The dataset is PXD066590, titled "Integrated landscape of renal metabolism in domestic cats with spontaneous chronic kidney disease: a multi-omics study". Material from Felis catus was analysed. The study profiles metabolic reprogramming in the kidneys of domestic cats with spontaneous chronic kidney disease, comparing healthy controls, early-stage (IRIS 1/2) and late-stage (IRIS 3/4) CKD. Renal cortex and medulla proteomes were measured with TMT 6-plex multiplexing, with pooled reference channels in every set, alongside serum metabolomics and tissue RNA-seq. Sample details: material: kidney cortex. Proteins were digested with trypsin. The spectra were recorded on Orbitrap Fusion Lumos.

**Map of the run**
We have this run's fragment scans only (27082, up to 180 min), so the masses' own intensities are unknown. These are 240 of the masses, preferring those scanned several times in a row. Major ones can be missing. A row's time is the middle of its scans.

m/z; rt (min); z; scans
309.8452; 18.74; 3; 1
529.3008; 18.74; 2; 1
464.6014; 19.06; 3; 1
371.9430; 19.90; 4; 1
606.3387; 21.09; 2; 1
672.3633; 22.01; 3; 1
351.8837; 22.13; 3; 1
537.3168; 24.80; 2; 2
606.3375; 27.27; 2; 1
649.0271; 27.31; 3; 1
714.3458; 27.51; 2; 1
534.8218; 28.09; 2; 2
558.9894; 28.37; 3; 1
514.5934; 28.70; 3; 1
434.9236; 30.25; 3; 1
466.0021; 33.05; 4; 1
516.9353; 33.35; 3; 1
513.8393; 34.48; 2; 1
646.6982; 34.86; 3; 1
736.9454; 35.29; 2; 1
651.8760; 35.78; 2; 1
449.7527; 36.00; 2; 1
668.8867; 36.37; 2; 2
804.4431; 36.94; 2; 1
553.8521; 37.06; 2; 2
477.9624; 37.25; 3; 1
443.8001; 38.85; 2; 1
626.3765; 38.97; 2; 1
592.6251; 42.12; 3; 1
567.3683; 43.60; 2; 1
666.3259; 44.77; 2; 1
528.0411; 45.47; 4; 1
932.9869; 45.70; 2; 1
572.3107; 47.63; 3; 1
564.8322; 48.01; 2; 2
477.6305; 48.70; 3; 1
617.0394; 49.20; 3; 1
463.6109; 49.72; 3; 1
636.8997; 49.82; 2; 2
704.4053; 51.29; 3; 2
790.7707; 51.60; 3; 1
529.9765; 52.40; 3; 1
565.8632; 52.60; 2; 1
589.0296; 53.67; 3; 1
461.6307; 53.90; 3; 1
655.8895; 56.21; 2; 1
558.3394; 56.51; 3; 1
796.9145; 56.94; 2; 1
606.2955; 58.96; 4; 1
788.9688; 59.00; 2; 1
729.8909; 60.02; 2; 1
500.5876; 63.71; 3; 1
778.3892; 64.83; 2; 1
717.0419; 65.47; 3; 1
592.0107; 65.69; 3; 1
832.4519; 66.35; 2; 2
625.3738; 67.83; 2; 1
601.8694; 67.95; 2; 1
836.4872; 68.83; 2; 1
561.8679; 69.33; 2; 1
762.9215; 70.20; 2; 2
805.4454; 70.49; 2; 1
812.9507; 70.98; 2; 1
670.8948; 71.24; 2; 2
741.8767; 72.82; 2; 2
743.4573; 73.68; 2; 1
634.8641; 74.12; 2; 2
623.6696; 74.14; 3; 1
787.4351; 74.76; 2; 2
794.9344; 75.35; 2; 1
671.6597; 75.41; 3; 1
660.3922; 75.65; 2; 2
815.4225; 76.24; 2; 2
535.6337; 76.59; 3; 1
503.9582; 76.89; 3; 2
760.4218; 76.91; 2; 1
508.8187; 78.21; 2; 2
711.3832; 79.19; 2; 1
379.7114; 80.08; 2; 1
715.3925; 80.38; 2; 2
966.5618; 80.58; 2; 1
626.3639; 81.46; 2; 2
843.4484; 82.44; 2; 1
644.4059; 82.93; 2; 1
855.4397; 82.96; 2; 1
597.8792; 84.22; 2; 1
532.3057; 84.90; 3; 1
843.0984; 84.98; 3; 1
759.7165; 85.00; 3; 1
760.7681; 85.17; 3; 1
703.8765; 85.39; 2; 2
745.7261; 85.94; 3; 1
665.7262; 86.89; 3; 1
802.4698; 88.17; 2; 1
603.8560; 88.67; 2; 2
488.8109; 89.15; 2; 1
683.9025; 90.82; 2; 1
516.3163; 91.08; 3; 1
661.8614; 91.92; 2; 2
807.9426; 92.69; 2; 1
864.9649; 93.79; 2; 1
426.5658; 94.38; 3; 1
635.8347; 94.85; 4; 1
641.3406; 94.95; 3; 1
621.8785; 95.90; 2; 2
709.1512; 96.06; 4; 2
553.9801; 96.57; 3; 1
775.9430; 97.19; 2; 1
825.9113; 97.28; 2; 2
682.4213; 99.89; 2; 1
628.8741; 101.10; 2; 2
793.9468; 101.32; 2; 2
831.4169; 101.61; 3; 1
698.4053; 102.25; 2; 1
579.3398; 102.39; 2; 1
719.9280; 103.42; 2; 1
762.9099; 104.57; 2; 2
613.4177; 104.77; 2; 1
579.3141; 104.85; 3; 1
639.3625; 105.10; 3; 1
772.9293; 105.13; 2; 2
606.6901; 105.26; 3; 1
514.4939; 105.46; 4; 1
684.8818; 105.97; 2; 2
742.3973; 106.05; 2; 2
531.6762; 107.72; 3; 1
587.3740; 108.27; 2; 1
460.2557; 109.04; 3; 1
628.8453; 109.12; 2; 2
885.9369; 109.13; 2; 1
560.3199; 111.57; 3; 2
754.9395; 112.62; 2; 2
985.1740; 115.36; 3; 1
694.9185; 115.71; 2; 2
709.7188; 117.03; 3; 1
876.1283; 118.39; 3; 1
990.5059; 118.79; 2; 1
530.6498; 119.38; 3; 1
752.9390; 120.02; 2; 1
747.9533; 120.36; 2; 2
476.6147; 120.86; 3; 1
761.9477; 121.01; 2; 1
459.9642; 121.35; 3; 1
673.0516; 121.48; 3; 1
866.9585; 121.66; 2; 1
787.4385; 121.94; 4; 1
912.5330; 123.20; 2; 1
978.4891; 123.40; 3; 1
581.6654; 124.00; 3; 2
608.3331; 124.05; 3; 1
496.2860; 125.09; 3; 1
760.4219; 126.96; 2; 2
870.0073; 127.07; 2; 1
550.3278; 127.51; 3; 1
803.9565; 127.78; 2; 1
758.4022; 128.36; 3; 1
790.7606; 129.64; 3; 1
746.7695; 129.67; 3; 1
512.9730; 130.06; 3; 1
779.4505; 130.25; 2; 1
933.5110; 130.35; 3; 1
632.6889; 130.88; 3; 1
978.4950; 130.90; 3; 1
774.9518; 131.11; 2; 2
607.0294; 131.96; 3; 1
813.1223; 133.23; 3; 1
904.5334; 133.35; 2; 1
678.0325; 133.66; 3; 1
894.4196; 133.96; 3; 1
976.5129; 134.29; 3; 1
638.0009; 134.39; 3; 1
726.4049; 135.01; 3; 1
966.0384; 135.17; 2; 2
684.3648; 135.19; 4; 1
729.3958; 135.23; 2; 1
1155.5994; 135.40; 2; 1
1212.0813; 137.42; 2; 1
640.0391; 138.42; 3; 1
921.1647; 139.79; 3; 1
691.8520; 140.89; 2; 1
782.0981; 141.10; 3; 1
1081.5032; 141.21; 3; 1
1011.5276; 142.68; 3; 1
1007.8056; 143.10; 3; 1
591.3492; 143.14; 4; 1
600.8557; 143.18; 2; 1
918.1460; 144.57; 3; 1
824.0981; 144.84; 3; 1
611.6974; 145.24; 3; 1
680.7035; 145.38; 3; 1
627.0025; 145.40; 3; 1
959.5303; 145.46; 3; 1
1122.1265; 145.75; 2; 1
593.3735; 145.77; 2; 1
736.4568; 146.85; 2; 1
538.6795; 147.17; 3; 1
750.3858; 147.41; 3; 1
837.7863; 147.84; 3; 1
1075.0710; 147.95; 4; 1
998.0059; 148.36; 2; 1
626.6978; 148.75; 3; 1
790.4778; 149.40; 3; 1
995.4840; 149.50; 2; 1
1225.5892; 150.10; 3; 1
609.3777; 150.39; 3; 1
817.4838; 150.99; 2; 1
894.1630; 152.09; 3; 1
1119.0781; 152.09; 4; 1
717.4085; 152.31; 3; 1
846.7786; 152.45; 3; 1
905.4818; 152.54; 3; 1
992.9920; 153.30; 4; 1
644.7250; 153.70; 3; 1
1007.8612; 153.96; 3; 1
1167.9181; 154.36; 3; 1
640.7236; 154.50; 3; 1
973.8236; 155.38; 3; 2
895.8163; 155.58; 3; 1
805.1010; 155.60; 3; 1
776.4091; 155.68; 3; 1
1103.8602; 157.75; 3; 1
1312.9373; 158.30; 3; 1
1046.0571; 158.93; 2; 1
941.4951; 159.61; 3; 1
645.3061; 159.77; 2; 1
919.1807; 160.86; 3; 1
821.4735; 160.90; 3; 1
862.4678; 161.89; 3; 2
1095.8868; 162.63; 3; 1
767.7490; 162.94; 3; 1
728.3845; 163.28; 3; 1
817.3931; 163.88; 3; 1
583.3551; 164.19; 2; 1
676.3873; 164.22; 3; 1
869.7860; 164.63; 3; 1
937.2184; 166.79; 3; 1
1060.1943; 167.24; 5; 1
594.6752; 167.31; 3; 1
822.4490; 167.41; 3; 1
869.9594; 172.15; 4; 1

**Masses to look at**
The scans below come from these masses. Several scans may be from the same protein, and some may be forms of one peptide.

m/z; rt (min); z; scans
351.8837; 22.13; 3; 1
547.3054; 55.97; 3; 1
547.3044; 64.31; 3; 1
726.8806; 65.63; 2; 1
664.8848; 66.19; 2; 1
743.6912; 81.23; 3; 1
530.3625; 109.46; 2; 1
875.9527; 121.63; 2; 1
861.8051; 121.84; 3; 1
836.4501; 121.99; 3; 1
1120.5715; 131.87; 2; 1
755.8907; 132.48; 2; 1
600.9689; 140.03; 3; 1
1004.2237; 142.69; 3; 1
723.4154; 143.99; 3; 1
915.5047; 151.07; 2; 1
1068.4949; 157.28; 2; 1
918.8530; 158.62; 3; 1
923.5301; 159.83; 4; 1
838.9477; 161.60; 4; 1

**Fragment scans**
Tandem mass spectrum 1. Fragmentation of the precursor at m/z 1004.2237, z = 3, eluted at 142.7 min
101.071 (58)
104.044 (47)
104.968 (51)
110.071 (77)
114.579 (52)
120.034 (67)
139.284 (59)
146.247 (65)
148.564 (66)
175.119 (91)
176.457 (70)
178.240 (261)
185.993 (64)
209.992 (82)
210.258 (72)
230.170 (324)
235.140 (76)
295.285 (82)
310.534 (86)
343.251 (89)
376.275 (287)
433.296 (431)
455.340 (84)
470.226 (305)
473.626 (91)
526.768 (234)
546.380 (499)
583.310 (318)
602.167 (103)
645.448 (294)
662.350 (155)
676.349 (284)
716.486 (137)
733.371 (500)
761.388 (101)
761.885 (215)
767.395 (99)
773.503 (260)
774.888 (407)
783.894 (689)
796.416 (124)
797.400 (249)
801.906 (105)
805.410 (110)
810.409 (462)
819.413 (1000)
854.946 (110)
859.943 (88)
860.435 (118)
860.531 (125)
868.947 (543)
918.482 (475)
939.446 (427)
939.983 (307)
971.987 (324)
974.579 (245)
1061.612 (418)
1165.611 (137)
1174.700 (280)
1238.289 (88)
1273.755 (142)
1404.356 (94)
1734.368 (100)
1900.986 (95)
Fragment assignments: 376.275 (y1 +K[TMT6plex]), 433.296 (y2 +G), 546.380 (y3 +L), 645.448 (y4 +V), 716.486 (y5 +A), 773.503 (y6 +G), 860.531 (y7 +S), 974.579 (y8 +N), 1061.612 (y9 +S), 1174.700 (y10 +I), 1273.755 (y11 +V), 767.395 (b4), 939.446 (b6 +GD), 470.226 (b6++), 526.768 (b7++ +I), 1165.611 (b8 +L), 583.310 (b8++), 676.349 (b9++ +W), 733.371 (b10++ +N), 783.894 (b11++ +T), 819.413 (b12++ +A), 868.947 (b13++ +V), 918.482 (b14++ +V), 774.888 (b11-H2O++), 810.409 (b12-H2O++), 859.943 (b13-H2O++), 860.435 (b13-NH3++), 110.071 (H immonium), 230.170 (whole tag)
First choice: [TMT6plex]-DREHGDILWNTAVVISNSGAVLGK[TMT6plex] via the M+1 peak [almost certain, 99%]
Protein: CN hydrolase domain-containing protein (UPB1, A0ABI8A9B9)

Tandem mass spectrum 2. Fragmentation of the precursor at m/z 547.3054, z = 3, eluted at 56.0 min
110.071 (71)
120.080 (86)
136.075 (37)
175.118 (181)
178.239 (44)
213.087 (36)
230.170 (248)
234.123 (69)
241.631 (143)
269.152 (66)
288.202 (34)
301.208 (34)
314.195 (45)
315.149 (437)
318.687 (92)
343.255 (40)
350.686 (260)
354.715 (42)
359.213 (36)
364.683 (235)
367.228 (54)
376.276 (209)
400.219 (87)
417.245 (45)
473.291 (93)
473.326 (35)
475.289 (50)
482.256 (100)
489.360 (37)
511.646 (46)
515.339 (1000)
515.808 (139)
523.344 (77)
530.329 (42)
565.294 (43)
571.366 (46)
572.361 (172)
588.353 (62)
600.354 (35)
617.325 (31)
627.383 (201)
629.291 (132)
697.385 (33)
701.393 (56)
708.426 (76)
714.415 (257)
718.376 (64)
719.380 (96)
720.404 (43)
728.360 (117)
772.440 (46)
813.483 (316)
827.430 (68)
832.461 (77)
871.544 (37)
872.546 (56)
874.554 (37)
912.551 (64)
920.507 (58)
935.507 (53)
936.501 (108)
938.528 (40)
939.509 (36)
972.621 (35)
Fragment assignments: 175.118 (y1 +R), 417.245 (y3 +LE), 530.329 (y4 +I), 627.383 (y5 +P), 314.195 (y5++), 714.415 (y6 +S), 813.483 (y7 +V), 912.551 (y8 +V), 367.228 (b1 +[TMT6plex]-H), 482.256 (b2 +D), 241.631 (b2++), 629.291 (b3 +M[Oxidation]), 315.149 (b3++), 728.360 (b4 +V), 364.683 (b4++), 827.430 (b5 +V), 400.219 (y3-NH3), 697.385 (y6-NH3), 565.294 (b3-CH4SO), 110.071 (H immonium), 230.170 (whole tag)
First choice: [TMT6plex]-HDM[Oxidation]VVVSPILER [almost certain, 99%]
Protein: CN hydrolase domain-containing protein (UPB1, A0ABI8A9B9)

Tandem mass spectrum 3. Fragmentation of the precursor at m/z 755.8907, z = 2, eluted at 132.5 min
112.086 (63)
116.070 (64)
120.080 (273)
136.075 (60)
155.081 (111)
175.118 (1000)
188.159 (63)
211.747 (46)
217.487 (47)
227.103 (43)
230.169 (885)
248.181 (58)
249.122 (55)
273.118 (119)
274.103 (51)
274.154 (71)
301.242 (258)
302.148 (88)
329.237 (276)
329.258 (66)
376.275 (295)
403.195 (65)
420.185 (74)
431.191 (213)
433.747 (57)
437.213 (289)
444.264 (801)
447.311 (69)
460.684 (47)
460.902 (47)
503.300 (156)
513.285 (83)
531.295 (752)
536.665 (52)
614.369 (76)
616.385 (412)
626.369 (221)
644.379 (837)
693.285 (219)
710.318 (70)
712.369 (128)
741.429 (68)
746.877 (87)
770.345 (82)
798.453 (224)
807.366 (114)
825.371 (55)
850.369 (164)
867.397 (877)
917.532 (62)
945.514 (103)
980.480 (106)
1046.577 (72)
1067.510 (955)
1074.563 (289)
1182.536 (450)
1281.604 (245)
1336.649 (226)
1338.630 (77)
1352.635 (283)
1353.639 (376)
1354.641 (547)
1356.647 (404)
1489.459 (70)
Fragment assignments: 175.118 (y1 +R), 437.213 (y3 +FD), 770.345 (y6 +GFE), 867.397 (y7 +P), 980.480 (y8 +I), 1067.510 (y9 +S), 1182.536 (y10 +D), 329.237 (b1 +[TMT6plex]-V), 444.264 (b2 +D), 531.295 (b3 +S), 644.379 (b4 +I), 741.429 (b5 +P), 798.453 (b6 +G), 945.514 (b7 +F), 1074.563 (b8 +E), 1336.649 (b10 +FD), 273.118 (y2-NH3), 420.185 (y3-NH3), 850.369 (y7-NH3), 513.285 (b3-H2O), 626.369 (b4-H2O), 301.242 (a1), 503.300 (a3), 616.385 (a4), 746.877 (prec-H2O++), 155.081 (int. PG), 302.148 (int. PGF), 431.191 (int. PGFE), 693.285 (int. PGFEFD), 112.086 (R-NH3 immonium), 120.080 (F immonium), 230.169 (whole tag)
First choice: [TMT6plex]-VDSIPGFEFDR [almost certain, 99%]
Protein: Peptidase M1 leukotriene A4 hydrolase/aminopeptidase C-terminal domain-containing protein (RNPEP, A0ABI7YND1)

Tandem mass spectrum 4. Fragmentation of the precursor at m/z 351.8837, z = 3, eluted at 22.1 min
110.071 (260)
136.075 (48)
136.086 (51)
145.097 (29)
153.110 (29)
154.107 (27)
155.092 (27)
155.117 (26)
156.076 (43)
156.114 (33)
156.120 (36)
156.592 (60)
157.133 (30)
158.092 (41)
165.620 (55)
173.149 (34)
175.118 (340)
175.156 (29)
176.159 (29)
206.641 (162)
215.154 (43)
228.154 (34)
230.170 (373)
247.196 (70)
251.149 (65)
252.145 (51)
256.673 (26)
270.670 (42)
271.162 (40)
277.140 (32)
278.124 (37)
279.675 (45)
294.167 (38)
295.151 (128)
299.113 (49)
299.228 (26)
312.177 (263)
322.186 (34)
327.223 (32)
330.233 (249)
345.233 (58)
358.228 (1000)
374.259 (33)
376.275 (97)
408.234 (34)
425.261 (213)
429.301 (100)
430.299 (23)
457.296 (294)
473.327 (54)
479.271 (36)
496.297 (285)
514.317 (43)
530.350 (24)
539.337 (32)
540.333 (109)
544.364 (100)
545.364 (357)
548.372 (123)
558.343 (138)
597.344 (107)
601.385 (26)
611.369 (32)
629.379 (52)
Fragment assignments: 175.118 (y1 +R), 312.177 (y2 +H), 156.592 (y2++), 425.261 (y3 +L), 496.297 (y4 +A), 597.344 (y5 +T), 358.228 (b1 +[TMT6plex]-Q), 457.296 (b2 +V), 558.343 (b3 +T), 629.379 (b4 +A), 158.092 (y1-NH3), 294.167 (y2-H2O), 295.151 (y2-NH3), 408.234 (y3-NH3), 479.271 (y4-NH3), 540.333 (b3-H2O), 611.369 (b4-H2O), 330.233 (a1), 429.301 (a2), 530.350 (a3), 601.385 (a4), 251.149 (int. LH), 322.186 (int. ALH), 110.071 (H immonium), 230.170 (whole tag)
First choice: [TMT6plex]-QVTALHR [almost certain, 98%]
Protein: CN hydrolase domain-containing protein (UPB1, A0ABI8A9B9)

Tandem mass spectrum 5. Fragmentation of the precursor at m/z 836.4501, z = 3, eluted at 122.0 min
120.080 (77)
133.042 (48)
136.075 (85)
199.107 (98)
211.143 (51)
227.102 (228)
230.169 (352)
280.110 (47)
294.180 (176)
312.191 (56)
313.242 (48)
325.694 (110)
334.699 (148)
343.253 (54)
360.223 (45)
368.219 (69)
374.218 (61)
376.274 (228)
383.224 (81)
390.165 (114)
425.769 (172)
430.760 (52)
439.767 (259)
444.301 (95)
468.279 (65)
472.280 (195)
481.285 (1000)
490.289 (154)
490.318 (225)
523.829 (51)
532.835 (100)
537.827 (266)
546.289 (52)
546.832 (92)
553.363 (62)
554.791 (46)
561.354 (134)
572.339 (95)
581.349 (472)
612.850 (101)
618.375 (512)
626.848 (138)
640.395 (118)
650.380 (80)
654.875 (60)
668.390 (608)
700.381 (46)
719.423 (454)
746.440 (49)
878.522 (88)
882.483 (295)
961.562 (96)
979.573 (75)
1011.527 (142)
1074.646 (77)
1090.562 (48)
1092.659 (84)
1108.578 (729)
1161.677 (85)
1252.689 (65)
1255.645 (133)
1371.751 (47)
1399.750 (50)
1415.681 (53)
Fragment assignments: 376.274 (y1 +K[TMT6plex]), 490.318 (y2 +N), 561.354 (y3 +A), 618.375 (y4 +G), 719.423 (y5 +T), 882.483 (y6 +Y), 1011.527 (y7 +E), 1108.578 (y8 +P), 554.791 (y8++), 1255.645 (y9 +F), 1415.681 (y10 +C[Carbamidomethyl]), 343.253 (b1 +[TMT6plex]-I), 444.301 (b2 +T), 668.390 (b4 +HS), 334.699 (b4++), 383.224 (b5++ +P), 878.522 (b6 +L), 439.767 (b6++), 979.573 (b7 +T), 490.289 (b7++), 1092.659 (b8 +I), 546.832 (b8++), 1252.689 (b9 +C[Carbamidomethyl]), 626.848 (b9++), 1399.750 (b10 +F), 700.381 (b10++), 1090.562 (y8-H2O), 650.380 (b4-H2O), 325.694 (b4-H2O++), 374.218 (b5-H2O++), 430.760 (b6-H2O++), 961.562 (b7-H2O), 481.285 (b7-H2O++), 1074.646 (b8-H2O), 537.827 (b8-H2O++), 553.363 (a3), 640.395 (a4), 199.107 (int. PE-CO), 211.143 (int. PL), 227.102 (int. PE), 294.180 (int. PLT-H2O), 312.191 (int. PLT), 390.165 (int. PEY), 120.080 (F immonium), 133.042 (C(cam) immonium), 136.075 (Y immonium), 230.169 (whole tag)
First choice: [TMT6plex]-ITHSPLTIC[Carbamidomethyl]FPEYTGANK[TMT6plex] [almost certain, 99%]
Protein: Guanine nucleotide-binding protein G(i) subunit alpha-2 (GNAI2, A0ABI8ARD0)

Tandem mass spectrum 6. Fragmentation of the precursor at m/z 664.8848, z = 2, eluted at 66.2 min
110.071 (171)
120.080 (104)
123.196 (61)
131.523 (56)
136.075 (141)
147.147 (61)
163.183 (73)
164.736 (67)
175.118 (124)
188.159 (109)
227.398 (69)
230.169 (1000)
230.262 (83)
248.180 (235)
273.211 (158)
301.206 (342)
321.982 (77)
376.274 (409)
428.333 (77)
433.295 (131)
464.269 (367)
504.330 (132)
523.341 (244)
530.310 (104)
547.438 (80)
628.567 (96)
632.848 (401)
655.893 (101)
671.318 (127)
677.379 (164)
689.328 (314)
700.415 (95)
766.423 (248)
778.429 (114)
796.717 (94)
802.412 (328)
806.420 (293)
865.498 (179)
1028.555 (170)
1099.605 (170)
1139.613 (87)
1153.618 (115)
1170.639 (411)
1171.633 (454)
Fragment assignments: 376.274 (y1 +K[TMT6plex]), 523.341 (y2 +F), 766.423 (y4 +NE), 865.498 (y5 +V), 1028.555 (y6 +Y), 301.206 (b1 +[TMT6plex]-A), 464.269 (b2 +Y), 677.379 (b4 +VN), 806.420 (b5 +E), 273.211 (a1), 778.429 (a5), 120.080 (F immonium), 136.075 (Y immonium), 230.169 (whole tag)
First choice: [TMT6plex]-AYVNEFK[TMT6plex] [almost certain, 99%]
Protein: Peptidase M1 leukotriene A4 hydrolase/aminopeptidase C-terminal domain-containing protein (RNPEP, A0ABI7YND1)

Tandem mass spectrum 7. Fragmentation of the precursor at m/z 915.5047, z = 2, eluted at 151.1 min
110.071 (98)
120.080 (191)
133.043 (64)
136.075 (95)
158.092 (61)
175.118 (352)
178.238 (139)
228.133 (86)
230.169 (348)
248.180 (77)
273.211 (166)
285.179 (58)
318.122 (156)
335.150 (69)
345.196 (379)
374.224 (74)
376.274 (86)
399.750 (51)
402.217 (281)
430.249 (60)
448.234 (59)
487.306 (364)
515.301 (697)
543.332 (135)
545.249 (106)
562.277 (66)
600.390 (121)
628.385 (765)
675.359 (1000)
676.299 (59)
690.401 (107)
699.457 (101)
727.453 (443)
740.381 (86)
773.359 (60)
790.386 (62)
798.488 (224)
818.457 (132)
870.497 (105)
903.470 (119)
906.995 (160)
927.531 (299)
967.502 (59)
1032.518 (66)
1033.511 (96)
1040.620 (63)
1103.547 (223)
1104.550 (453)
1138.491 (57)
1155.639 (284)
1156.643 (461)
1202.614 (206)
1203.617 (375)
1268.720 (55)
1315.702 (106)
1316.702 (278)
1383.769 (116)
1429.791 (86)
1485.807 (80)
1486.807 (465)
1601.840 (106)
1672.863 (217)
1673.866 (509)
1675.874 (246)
Fragment assignments: 175.118 (y1 +R), 335.150 (y2 +C[Carbamidomethyl]), 448.234 (y3 +L), 562.277 (y4 +N), 675.359 (y5 +L), 790.386 (y6 +D), 903.470 (y7 +L), 1032.518 (y8 +E), 1103.547 (y9 +A), 1202.614 (y10 +V), 1315.702 (y11 +L), 1485.807 (y13 +GL), 345.196 (b1 +[TMT6plex]-D), 402.217 (b2 +G), 515.301 (b3 +L), 628.385 (b4 +L), 727.453 (b5 +V), 798.488 (b6 +A), 927.531 (b7 +E), 1040.620 (b8 +L), 1155.639 (b9 +D), 1268.720 (b10 +L), 158.092 (y1-NH3), 318.122 (y2-NH3), 545.249 (y4-NH3), 773.359 (y6-NH3), 374.224 (a2), 487.306 (a3), 600.390 (a4), 699.457 (a5), 906.995 (prec-NH3++), 228.133 (int. LN), 133.043 (C(cam) immonium), 230.169 (whole tag)
First choice: [TMT6plex]-DGLLVAELDLNLC[Carbamidomethyl]R [almost certain, 99%]
Protein: CN hydrolase domain-containing protein (UPB1, A0ABI8A9B9)

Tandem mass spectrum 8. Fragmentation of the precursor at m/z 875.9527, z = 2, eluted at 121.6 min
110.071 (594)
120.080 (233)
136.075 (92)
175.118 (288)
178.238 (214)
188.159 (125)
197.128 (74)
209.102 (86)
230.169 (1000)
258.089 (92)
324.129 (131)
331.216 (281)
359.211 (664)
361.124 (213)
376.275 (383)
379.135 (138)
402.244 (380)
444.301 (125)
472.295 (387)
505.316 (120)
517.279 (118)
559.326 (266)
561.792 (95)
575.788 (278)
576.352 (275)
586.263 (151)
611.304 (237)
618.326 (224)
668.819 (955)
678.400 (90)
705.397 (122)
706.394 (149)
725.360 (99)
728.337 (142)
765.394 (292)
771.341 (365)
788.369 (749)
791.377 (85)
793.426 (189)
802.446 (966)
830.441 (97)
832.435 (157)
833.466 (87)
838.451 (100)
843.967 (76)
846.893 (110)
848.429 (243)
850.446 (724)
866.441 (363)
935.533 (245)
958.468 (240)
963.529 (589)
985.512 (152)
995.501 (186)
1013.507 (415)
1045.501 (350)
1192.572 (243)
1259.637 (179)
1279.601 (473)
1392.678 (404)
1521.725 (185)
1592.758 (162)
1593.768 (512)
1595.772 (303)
Fragment assignments: 175.118 (y1 +R), 402.244 (y4 +GGL), 788.369 (y7 +PC[Carbamidomethyl]E), 958.468 (y9 +GI), 1045.501 (y10 +S), 1192.572 (y11 +F), 1279.601 (y12 +S), 1392.678 (y13 +L), 359.211 (b1 +[TMT6plex]-E), 472.295 (b2 +L), 559.326 (b3 +S), 706.394 (b4 +F), 793.426 (b5 +S), 850.446 (b6 +G), 963.529 (b7 +I), 771.341 (y7-NH3), 832.435 (b6-H2O), 331.216 (a1), 444.301 (a2), 678.400 (a4), 935.533 (a7), 258.089 (int. PC[Carbamidomethyl]), 120.080 (F immonium), 230.169 (whole tag)
First choice: [TMT6plex]-ELSFSGIPC[Carbamidomethyl]EGGLR [almost certain, 99%]
Protein: Rab-GAP TBC domain-containing protein (TBC1D13, A0ABI8AHB0)

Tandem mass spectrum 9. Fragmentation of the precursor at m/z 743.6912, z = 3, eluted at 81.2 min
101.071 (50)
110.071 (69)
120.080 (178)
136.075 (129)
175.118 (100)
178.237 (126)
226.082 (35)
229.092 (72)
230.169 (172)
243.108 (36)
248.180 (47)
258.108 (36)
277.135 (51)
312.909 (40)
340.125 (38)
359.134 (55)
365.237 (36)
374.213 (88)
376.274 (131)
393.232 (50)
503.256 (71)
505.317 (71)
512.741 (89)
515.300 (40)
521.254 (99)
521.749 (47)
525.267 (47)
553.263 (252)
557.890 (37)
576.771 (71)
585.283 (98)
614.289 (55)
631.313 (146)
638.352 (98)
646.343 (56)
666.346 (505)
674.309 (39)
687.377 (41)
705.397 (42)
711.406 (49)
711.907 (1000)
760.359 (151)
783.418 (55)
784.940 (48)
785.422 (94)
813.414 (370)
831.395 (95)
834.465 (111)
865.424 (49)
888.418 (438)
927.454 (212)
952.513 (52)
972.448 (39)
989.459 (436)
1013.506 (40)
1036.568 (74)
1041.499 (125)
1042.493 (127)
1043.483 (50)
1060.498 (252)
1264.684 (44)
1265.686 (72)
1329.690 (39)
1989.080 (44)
Fragment assignments: 175.118 (y1 +R), 374.213 (y3 +AQ), 503.256 (y4 +E), 631.313 (y5 +Q), 760.359 (y6 +E), 831.395 (y7 +A), 888.418 (y8 +G), 989.459 (y9 +T), 1060.498 (y10 +A), 393.232 (b1 +[TMT6plex]-Y), 553.263 (b2 +C[Carbamidomethyl]), 666.346 (b3 +L), 813.414 (b4 +F), 927.454 (b5 +N), 1041.499 (b6 +N), 614.289 (y5-NH3), 1042.493 (y10-H2O), 521.749 (y10-H2O++), 365.237 (a1), 525.267 (a2), 638.352 (a3), 785.422 (a4), 1013.506 (a6), 229.092 (int. NN), 243.108 (int. NQ), 258.108 (int. EQ), 101.071 (Q immonium), 120.080 (F immonium), 136.075 (Y immonium), 230.169 (whole tag)
First choice: [TMT6plex]-YC[Carbamidomethyl]LFNNQATGAEQEAQR [almost certain, 99%]
Protein: AIG1-type G domain-containing protein (A0ABI8AAE0)

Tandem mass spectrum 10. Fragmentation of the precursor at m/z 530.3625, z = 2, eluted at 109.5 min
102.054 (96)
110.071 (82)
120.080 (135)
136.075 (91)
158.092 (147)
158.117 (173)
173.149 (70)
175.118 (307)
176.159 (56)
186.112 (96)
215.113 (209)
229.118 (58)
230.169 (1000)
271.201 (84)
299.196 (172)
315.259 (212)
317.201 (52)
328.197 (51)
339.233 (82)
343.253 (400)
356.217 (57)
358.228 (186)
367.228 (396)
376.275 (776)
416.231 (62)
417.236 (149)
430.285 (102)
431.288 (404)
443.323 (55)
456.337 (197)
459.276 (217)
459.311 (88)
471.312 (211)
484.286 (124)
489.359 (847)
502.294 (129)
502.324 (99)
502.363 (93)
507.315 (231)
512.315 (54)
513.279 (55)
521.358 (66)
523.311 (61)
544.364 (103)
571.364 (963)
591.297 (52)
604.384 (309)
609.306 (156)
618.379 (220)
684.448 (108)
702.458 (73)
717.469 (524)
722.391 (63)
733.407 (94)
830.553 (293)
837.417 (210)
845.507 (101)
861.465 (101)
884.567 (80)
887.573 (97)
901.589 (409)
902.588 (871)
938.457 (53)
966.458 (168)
Fragment assignments: none made
First choice: unassigned

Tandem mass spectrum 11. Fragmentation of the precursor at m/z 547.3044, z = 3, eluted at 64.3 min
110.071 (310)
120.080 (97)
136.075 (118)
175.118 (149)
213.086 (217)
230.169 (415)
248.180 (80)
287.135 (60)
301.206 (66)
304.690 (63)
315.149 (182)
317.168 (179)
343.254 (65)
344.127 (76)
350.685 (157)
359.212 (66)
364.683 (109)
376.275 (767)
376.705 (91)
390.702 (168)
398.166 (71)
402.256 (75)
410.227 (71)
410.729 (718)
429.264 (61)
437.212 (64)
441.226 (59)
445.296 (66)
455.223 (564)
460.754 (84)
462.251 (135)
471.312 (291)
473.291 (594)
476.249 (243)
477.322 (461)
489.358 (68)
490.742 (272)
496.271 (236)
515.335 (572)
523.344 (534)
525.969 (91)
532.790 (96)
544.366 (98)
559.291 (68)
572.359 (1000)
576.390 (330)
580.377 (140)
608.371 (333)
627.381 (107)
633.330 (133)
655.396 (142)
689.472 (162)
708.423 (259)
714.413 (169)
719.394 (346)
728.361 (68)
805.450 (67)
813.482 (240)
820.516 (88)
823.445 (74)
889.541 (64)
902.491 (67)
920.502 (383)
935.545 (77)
Fragment assignments: 376.275 (y1 +K[TMT6plex]), 523.344 (y2 +F), 708.423 (y4 +GQ), 823.445 (y5 +D), 920.502 (y6 +P), 460.754 (y6++), 301.206 (b1 +[TMT6plex]-A), 402.256 (b2 +T), 473.291 (b3 +A), 572.359 (b4 +V), 719.394 (b5 +M[Oxidation]), 902.491 (y6-H2O), 655.396 (b5-CH4SO), 445.296 (a3), 544.366 (a4), 398.166 (int. PDGQ), 120.080 (F immonium), 230.169 (whole tag)
First choice: [TMT6plex]-ATAVM[Oxidation]PDGQFK[TMT6plex] via the M+1 peak [highly likely, 90%]
Protein: Peroxiredoxin-1 (PRDX1, A0ABI8A017)
Another precursor seems to contribute: [TMT6plex]-LQHPDMLVTK[TMT6plex], charge 3, m/z 547.32; its peaks: 471.312 (b2), 477.322 (y2), 576.390 (y3), 608.371 (b3), 689.472 (y4), 820.516 (y5), 935.545 (y6)

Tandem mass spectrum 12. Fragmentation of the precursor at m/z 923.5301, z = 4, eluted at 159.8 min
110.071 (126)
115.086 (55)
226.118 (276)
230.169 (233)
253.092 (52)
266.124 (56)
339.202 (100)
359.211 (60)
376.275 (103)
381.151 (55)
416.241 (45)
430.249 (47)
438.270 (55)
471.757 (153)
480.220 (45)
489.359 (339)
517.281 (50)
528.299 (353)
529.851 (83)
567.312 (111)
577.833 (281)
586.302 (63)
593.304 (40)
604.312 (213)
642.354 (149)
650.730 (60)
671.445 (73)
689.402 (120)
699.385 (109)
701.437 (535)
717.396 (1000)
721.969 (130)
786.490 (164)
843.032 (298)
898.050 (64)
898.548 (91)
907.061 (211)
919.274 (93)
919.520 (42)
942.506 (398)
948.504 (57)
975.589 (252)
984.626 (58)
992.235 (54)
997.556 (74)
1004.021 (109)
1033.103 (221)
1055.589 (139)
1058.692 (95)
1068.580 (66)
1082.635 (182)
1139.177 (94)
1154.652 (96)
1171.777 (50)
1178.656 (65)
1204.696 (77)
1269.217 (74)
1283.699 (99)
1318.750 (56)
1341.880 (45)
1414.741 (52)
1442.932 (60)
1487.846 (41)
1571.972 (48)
Fragment assignments: 376.275 (y1 +K[TMT6plex]), 489.359 (y2 +L), 701.437 (y4 +PD), 1058.692 (y5 +K[TMT6plex]), 529.851 (y5++), 1171.777 (y6 +L), 1341.880 (y8 +GL), 671.445 (y8++), 1442.932 (y9 +T), 721.969 (y9++), 1571.972 (y10 +E), 786.490 (y10++), 843.032 (y11++ +I), 907.061 (y12++ +Q), 975.589 (y13++ +H), 650.730 (y13+++), 1033.103 (y14++ +D), 1082.635 (y15++ +V), 1139.177 (y16++ +I), 1204.696 (y17++ +M), 1269.217 (y18++ +E), 1318.750 (y19++ +V), 1487.846 (y22++ +PQL), 992.235 (y22+++), 359.211 (b1 +[TMT6plex]-E), 430.249 (b2 +A), 517.281 (b3 +S), 604.312 (b4 +S), 717.396 (b5 +L), 942.506 (b7 +PQ), 1055.589 (b8 +L), 1154.652 (b9 +V), 1283.699 (b10 +E), 1414.741 (b11 +M), 1004.021 (b16++), 997.556 (b23+++), 898.050 (y12-H2O++), 898.548 (y12-NH3++), 586.302 (b4-H2O), 699.385 (b5-H2O), 689.402 (a5), 919.274 (prec-NH3++++), 226.118 (int. PQ), 253.092 (int. DH), 266.124 (int. HQ), 339.202 (int. LPQ), 381.151 (int. DHQ), 438.270 (int. PQLV), 480.220 (int. VDHQ), 567.312 (int. PQLVE), 110.071 (H immonium), 230.169 (whole tag), 919.520 (prec-NH3++++ M+1)
First choice: [TMT6plex]-EASSLPQLVEMIVDHQIETGLLK[TMT6plex]PDLK[TMT6plex] [almost certain, 99%]
Protein: Anion exchange protein (SLC4A4, A0ABI7XV37)

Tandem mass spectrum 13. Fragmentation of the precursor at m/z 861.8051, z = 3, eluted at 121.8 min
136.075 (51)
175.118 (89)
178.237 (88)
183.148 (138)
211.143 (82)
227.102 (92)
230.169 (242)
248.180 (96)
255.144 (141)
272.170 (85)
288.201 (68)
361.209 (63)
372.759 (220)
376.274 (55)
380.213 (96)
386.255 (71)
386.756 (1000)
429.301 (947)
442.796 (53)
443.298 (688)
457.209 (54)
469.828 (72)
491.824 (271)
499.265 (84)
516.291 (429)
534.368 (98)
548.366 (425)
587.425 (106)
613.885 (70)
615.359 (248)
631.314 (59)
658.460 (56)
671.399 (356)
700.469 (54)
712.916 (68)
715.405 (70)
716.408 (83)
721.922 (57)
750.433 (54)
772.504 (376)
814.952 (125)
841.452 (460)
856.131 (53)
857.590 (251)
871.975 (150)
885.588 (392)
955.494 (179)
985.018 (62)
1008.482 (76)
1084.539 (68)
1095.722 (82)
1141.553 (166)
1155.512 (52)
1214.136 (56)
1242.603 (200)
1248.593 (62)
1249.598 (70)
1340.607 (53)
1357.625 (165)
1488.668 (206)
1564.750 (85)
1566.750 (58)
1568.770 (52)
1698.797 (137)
Fragment assignments: 175.118 (y1 +R), 272.170 (y2 +P), 516.291 (y4 +PF), 615.359 (y5 +V), 841.452 (y7 +PE), 955.494 (y8 +N), 1084.539 (y9 +E), 1141.553 (y10 +G), 1242.603 (y11 +T), 1357.625 (y12 +D), 1488.668 (y13 +M), 1698.797 (y15 +PI), 587.425 (b1 +[TMT6plex]-K[TMT6plex]), 658.460 (b2 +A), 772.504 (b3 +N), 386.756 (b3++), 885.588 (b4 +I), 443.298 (b4++), 491.824 (b5++ +P), 1095.722 (b6 +I), 548.366 (b6++), 613.885 (b7++ +M), 671.399 (b8++ +D), 721.922 (b9++ +T), 750.433 (b10++ +G), 814.952 (b11++ +E), 871.975 (b12++ +N), 985.018 (b14++ +PE), 255.144 (y2-NH3), 499.265 (y4-NH3), 1340.607 (y12-NH3), 712.916 (b9-H2O++), 857.590 (a4), 856.131 (prec-NH3+++), 183.148 (int. IP-CO), 211.143 (int. IP), 227.102 (int. PE), 457.209 (int. PIMD), 230.169 (whole tag)
First choice: [TMT6plex]-K[TMT6plex]ANIPIMDTGENPEVPFPR [almost certain, 99%]
Protein: V-type proton ATPase subunit a (ATP6V0A1, A0ABI7X4V1)

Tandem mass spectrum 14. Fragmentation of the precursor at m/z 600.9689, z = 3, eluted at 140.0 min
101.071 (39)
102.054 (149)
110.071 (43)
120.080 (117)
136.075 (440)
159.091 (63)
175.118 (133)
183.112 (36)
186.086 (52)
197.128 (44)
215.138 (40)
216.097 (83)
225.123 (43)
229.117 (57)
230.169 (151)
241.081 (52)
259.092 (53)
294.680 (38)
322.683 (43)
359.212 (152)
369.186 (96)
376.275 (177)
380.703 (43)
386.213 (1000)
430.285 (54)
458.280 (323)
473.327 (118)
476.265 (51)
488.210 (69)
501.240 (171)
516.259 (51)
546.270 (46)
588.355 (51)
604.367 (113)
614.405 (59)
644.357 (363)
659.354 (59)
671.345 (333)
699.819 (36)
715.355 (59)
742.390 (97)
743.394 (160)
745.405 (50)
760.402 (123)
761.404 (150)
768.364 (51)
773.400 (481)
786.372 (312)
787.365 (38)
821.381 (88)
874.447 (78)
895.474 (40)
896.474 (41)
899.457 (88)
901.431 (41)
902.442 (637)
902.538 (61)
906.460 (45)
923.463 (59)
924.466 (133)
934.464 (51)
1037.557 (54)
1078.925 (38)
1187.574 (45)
Fragment assignments: 175.118 (y1 +R), 386.213 (y3 +PN), 501.240 (y4 +D), 671.345 (y6 +GL), 786.372 (y7 +D), 899.457 (y8 +L), 359.212 (b1 +[TMT6plex]-E), 458.280 (b2 +V), 644.357 (b3 +W), 773.400 (b4 +E), 902.442 (b5 +E), 1187.574 (b8 +LDG), 369.186 (y3-NH3), 768.364 (y7-H2O), 430.285 (a2), 745.405 (a4), 874.447 (a5), 229.117 (int. LD), 241.081 (int. EE-H2O), 259.092 (int. EE), 102.054 (E immonium), 159.091 (W immonium), 230.169 (whole tag)
First choice: [TMT6plex]-EVWEELDGLDPNR [almost certain, 99%]
Protein: Nucleobindin-1 (NUCB1, A0ABI8A8E5)

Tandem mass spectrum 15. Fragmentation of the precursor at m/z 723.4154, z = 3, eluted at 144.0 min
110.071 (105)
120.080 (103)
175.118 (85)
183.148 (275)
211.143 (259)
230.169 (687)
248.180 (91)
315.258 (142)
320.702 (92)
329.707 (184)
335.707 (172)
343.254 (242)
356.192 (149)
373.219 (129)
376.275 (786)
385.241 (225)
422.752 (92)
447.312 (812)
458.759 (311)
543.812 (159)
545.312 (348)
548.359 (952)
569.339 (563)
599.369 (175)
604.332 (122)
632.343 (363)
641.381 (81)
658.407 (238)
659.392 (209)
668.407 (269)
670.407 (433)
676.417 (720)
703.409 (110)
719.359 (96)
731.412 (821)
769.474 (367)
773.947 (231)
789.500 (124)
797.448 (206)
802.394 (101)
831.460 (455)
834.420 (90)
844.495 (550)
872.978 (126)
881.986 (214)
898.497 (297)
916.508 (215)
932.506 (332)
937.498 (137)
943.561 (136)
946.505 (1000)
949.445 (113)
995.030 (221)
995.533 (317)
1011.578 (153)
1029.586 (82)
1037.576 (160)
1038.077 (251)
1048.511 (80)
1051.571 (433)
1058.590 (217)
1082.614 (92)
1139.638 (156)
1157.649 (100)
Fragment assignments: 175.118 (y1 +R), 373.219 (y3 +PT), 569.339 (y5 +PV), 668.407 (y6 +V), 797.448 (y7 +E), 898.497 (y8 +T), 1011.578 (y9 +L), 1082.614 (y10 +A), 1139.638 (y11 +G), 343.254 (b1 +[TMT6plex]-L), 599.369 (b3 +QQ), 670.407 (b4 +A), 769.474 (b5 +V), 916.508 (b6 +M[Oxidation]), 1029.586 (b7 +L), 1157.649 (b9 +GA), 356.192 (y3-NH3), 315.258 (a1), 230.169 (whole tag)
First choice: [TMT6plex]-LQQAVM[Oxidation]LGALTEVPVPTR [almost certain, 99%]
Protein: Anion exchange protein (SLC4A4, A0ABI7XV37)

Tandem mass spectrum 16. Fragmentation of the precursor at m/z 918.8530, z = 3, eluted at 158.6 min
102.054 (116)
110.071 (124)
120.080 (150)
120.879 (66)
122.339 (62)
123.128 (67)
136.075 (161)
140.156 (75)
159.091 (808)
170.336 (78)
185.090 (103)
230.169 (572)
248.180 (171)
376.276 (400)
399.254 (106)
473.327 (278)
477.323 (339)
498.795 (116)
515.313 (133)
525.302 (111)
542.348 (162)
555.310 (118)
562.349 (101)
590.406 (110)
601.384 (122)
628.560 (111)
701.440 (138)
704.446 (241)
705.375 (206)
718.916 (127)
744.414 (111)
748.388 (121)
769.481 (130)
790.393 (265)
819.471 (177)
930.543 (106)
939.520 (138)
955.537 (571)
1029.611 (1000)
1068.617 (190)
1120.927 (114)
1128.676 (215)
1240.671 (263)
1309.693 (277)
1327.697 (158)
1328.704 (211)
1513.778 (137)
Fragment assignments: 376.276 (y1 +K[TMT6plex]), 477.323 (y2 +T), 590.406 (y3 +L), 704.446 (y4 +N), 819.471 (y5 +D), 1029.611 (y7 +PL), 515.313 (y7++), 1128.676 (y8 +V), 542.348 (b3 +[TMT6plex]-VVN), 769.481 (b5 +LN), 955.537 (b7 +GE), 1068.617 (b8 +L), 1240.671 (b10 +GD), 1327.697 (b11 +S), 1513.778 (b12 +W), 1309.693 (b11-H2O), 102.054 (E immonium), 159.091 (W immonium), 230.169 (whole tag), 1328.704 (b11 M+1)
First choice: [TMT6plex]-VVNLNGELGDSWIVPLDNLTK[TMT6plex] [almost certain, 99%]
Protein: Podocalyxin (PODXL, A0ABI7WQR9)

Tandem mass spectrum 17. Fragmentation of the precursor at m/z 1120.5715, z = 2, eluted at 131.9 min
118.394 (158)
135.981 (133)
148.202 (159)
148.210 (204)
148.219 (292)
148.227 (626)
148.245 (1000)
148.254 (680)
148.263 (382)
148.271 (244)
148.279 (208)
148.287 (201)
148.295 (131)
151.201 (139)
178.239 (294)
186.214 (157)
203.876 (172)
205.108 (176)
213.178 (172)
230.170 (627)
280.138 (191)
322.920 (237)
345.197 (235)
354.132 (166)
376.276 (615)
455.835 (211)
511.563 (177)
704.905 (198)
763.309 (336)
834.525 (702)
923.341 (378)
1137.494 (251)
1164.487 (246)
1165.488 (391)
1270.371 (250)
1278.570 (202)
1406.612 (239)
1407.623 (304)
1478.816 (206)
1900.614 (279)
Fragment assignments: 376.276 (y1 +K[TMT6plex]), 834.525 (y5), 345.197 (b1 +[TMT6plex]-D), 763.309 (b4 +C[Carbamidomethyl]EE), 923.341 (b5 +C[Carbamidomethyl]), 1164.487 (b7 +IQ), 1406.612 (b9 +LE), 230.170 (whole tag), 1407.623 (b9 M+1)
First choice: [TMT6plex]-DC[Carbamidomethyl]EEC[Carbamidomethyl]IQLEPTFIK[TMT6plex] [highly likely, 90%]
Protein: Stress-induced-phosphoprotein 1 (STIP1, A0ABI8AM07)

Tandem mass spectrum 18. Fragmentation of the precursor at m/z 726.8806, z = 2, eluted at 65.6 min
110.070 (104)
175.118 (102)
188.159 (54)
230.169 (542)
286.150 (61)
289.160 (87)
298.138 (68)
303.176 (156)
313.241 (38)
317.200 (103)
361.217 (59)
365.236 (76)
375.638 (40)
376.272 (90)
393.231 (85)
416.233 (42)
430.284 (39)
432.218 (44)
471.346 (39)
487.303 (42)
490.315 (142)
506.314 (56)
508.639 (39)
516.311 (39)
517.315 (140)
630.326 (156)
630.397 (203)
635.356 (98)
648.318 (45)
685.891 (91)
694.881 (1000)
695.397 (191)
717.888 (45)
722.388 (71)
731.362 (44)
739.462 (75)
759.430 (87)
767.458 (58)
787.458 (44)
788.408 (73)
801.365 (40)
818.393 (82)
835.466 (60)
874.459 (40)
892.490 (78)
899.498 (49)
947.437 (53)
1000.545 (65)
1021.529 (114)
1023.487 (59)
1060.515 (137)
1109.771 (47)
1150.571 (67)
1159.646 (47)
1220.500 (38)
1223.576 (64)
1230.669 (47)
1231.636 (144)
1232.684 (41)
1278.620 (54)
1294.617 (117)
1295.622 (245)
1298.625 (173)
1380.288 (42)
Fragment assignments: 175.118 (y1 +R), 303.176 (y2 +Q), 432.218 (y3 +E), 731.362 (y6 +LGE), 818.393 (y7 +S), 947.437 (y8 +E), 1060.515 (y9 +L), 393.231 (b1 +[TMT6plex]-Y), 506.314 (b2 +L), 635.356 (b3 +E), 722.388 (b4 +S), 835.466 (b5 +L), 892.490 (b6 +G), 1021.529 (b7 +E), 1150.571 (b8 +E), 1278.620 (b9 +Q), 286.150 (y2-NH3), 801.365 (y7-NH3), 365.236 (a1), 230.169 (whole tag)
First choice: [TMT6plex]-YLESLGEEQR [almost certain, 99%]
Protein: Nucleobindin-1 (NUCB1, A0ABI8A8E5)

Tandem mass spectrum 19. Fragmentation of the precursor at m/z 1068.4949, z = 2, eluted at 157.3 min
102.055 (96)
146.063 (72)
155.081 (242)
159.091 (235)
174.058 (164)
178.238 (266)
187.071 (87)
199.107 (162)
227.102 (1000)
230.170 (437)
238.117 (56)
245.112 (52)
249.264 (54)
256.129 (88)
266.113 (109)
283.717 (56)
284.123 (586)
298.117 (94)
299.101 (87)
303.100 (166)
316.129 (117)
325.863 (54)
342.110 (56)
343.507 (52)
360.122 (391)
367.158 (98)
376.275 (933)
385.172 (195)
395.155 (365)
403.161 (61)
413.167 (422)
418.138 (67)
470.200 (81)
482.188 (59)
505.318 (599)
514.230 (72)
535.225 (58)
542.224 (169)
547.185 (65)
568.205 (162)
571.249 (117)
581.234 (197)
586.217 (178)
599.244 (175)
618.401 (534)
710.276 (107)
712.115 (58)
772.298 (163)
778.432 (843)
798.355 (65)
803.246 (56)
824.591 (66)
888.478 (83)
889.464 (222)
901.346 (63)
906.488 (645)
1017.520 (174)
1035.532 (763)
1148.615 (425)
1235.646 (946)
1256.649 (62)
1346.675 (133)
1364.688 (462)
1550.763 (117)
Fragment assignments: 376.275 (y1 +K[TMT6plex]), 505.318 (y2 +E), 618.401 (y3 +L), 778.432 (y4 +C[Carbamidomethyl]), 906.488 (y5 +Q), 1035.532 (y6 +E), 1148.615 (y7 +L), 1235.646 (y8 +S), 1364.688 (y9 +E), 1550.763 (y10 +W), 174.058 (b1 +[Acetyl]-M), 303.100 (b2 +E), 360.122 (b3 +G), 586.217 (b5 +PE), 772.298 (b6 +W), 901.346 (b7 +E), 888.478 (y5-H2O), 889.464 (y5-NH3), 1017.520 (y6-H2O), 1346.675 (y9-H2O), 342.110 (b3-H2O), 568.205 (b5-H2O), 146.063 (a1), 155.081 (int. GP), 187.071 (int. EG), 199.107 (int. PE-CO), 227.102 (int. PE), 266.113 (int. EGP-H2O), 284.123 (int. EGP), 298.117 (int. EW-H2O), 316.129 (int. EW), 403.161 (int. WES), 413.167 (int. EGPE), 418.138 (int. EQC[Carbamidomethyl]), 470.200 (int. GPEW), 542.224 (int. PEWE), 102.055 (E immonium), 159.091 (W immonium), 230.170 (whole tag)
First choice: [Acetyl]-MEGPEWESLEQC[Carbamidomethyl]LEK[TMT6plex] [almost certain, 99%]
Protein: CN hydrolase domain-containing protein (UPB1, A0ABI8A9B9)

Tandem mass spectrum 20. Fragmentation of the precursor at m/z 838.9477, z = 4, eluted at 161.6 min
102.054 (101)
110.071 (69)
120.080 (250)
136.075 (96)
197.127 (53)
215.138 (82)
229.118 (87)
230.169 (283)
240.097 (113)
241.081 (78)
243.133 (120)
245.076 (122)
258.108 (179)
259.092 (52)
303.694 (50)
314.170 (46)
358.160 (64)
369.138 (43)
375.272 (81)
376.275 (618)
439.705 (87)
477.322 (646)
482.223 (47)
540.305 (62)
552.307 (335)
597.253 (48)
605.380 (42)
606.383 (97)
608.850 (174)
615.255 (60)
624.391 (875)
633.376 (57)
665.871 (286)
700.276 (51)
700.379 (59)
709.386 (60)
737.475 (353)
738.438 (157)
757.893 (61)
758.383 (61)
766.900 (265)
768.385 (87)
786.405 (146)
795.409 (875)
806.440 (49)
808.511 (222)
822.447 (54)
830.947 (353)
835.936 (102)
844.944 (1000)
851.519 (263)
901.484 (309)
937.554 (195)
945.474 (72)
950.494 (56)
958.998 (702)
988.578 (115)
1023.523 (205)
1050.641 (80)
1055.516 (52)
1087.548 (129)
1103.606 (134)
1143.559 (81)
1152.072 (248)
Fragment assignments: 376.275 (y1 +K[TMT6plex]), 477.322 (y2 +T), 624.391 (y3 +F), 737.475 (y4 +L), 808.511 (y5 +A), 937.554 (y6 +E), 1050.641 (y7 +L), 738.438 (b4), 851.519 (b5 +L), 988.578 (b6 +H), 1103.606 (b7 +D), 552.307 (b7++), 608.850 (b8++ +I), 665.871 (b9++ +N), 709.386 (b10++ +S), 766.900 (b11++ +D), 795.409 (b12++ +G), 844.944 (b13++ +V), 901.484 (b14++ +L), 958.998 (b15++ +D), 1023.523 (b16++ +E), 1087.548 (b17++ +Q), 1152.072 (b18++ +E), 606.383 (y3-H2O), 303.694 (y3-H2O++), 700.379 (b10-H2O++), 757.893 (b11-H2O++), 758.383 (b11-NH3++), 786.405 (b12-H2O++), 835.936 (b13-H2O++), 950.494 (b15-NH3++), 1143.559 (b18-NH3++), 215.138 (int. EL-CO), 229.118 (int. DI), 240.097 (int. EQ-H2O), 243.133 (int. EL), 245.076 (int. DE), 258.108 (int. EQ), 314.170 (int. LEA), 358.160 (int. LDE), 102.054 (E immonium), 110.071 (H immonium), 120.080 (F immonium), 230.169 (whole tag)
First choice: [TMT6plex]-TFFILHDINSDGVLDEQELEALFTK[TMT6plex] [almost certain, 99%]
Protein: Nucleobindin-1 (NUCB1, A0ABI8A8E5)

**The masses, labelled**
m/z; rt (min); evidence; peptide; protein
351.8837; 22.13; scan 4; [TMT6plex]-QVTALHR; UPB1
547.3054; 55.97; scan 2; [TMT6plex]-HDM[Oxidation]VVVSPILER; UPB1
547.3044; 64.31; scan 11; [TMT6plex]-ATAVM[Oxidation]PDGQFK[TMT6plex] via the M+1 peak; PRDX1
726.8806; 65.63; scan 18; [TMT6plex]-YLESLGEEQR; NUCB1
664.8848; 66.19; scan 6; [TMT6plex]-AYVNEFK[TMT6plex]; RNPEP
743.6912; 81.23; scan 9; [TMT6plex]-YC[Carbamidomethyl]LFNNQATGAEQEAQR; AIG1-type G domain-containing protein (A0ABI8AAE0)
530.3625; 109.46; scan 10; unassigned; -
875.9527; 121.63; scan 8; [TMT6plex]-ELSFSGIPC[Carbamidomethyl]EGGLR; TBC1D13
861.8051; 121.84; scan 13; [TMT6plex]-K[TMT6plex]ANIPIMDTGENPEVPFPR; ATP6V0A1
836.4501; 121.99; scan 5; [TMT6plex]-ITHSPLTIC[Carbamidomethyl]FPEYTGANK[TMT6plex]; GNAI2
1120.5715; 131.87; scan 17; [TMT6plex]-DC[Carbamidomethyl]EEC[Carbamidomethyl]IQLEPTFIK[TMT6plex]; STIP1
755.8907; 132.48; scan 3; [TMT6plex]-VDSIPGFEFDR; RNPEP
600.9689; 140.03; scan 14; [TMT6plex]-EVWEELDGLDPNR; NUCB1
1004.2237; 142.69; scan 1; [TMT6plex]-DREHGDILWNTAVVISNSGAVLGK[TMT6plex] via the M+1 peak; UPB1
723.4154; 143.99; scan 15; [TMT6plex]-LQQAVM[Oxidation]LGALTEVPVPTR; SLC4A4
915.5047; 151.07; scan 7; [TMT6plex]-DGLLVAELDLNLC[Carbamidomethyl]R; UPB1
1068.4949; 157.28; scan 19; [Acetyl]-MEGPEWESLEQC[Carbamidomethyl]LEK[TMT6plex]; UPB1
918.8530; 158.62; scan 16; [TMT6plex]-VVNLNGELGDSWIVPLDNLTK[TMT6plex]; PODXL
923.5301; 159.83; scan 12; [TMT6plex]-EASSLPQLVEMIVDHQIETGLLK[TMT6plex]PDLK[TMT6plex]; SLC4A4
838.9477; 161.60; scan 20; [TMT6plex]-TFFILHDINSDGVLDEQELEALFTK[TMT6plex]; NUCB1

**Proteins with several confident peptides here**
- Scans 1, 2, 4, 7 and 19: 5 peptides of CN hydrolase domain-containing protein (UPB1, A0ABI8A9B9). These scans cover residues 1-15, 92-98, 158-193 and 335-348 of its 384 residues.
- Scans 3 and 6: 2 peptides of Peptidase M1 leukotriene A4 hydrolase/aminopeptidase C-terminal domain-containing protein (RNPEP, A0ABI7YND1). These scans cover residues 440-446 and 471-481 of its 650 residues.
- Scans 12 and 15: 2 peptides of Anion exchange protein (SLC4A4, A0ABI7XV37). These scans cover residues 210-236 and 372-389 of its 1148 residues.
- Scans 14, 18 and 20: 3 peptides of Nucleobindin-1 (NUCB1, A0ABI8A8E5). These scans cover residues 194-203, 234-246 and 251-275 of its 464 residues.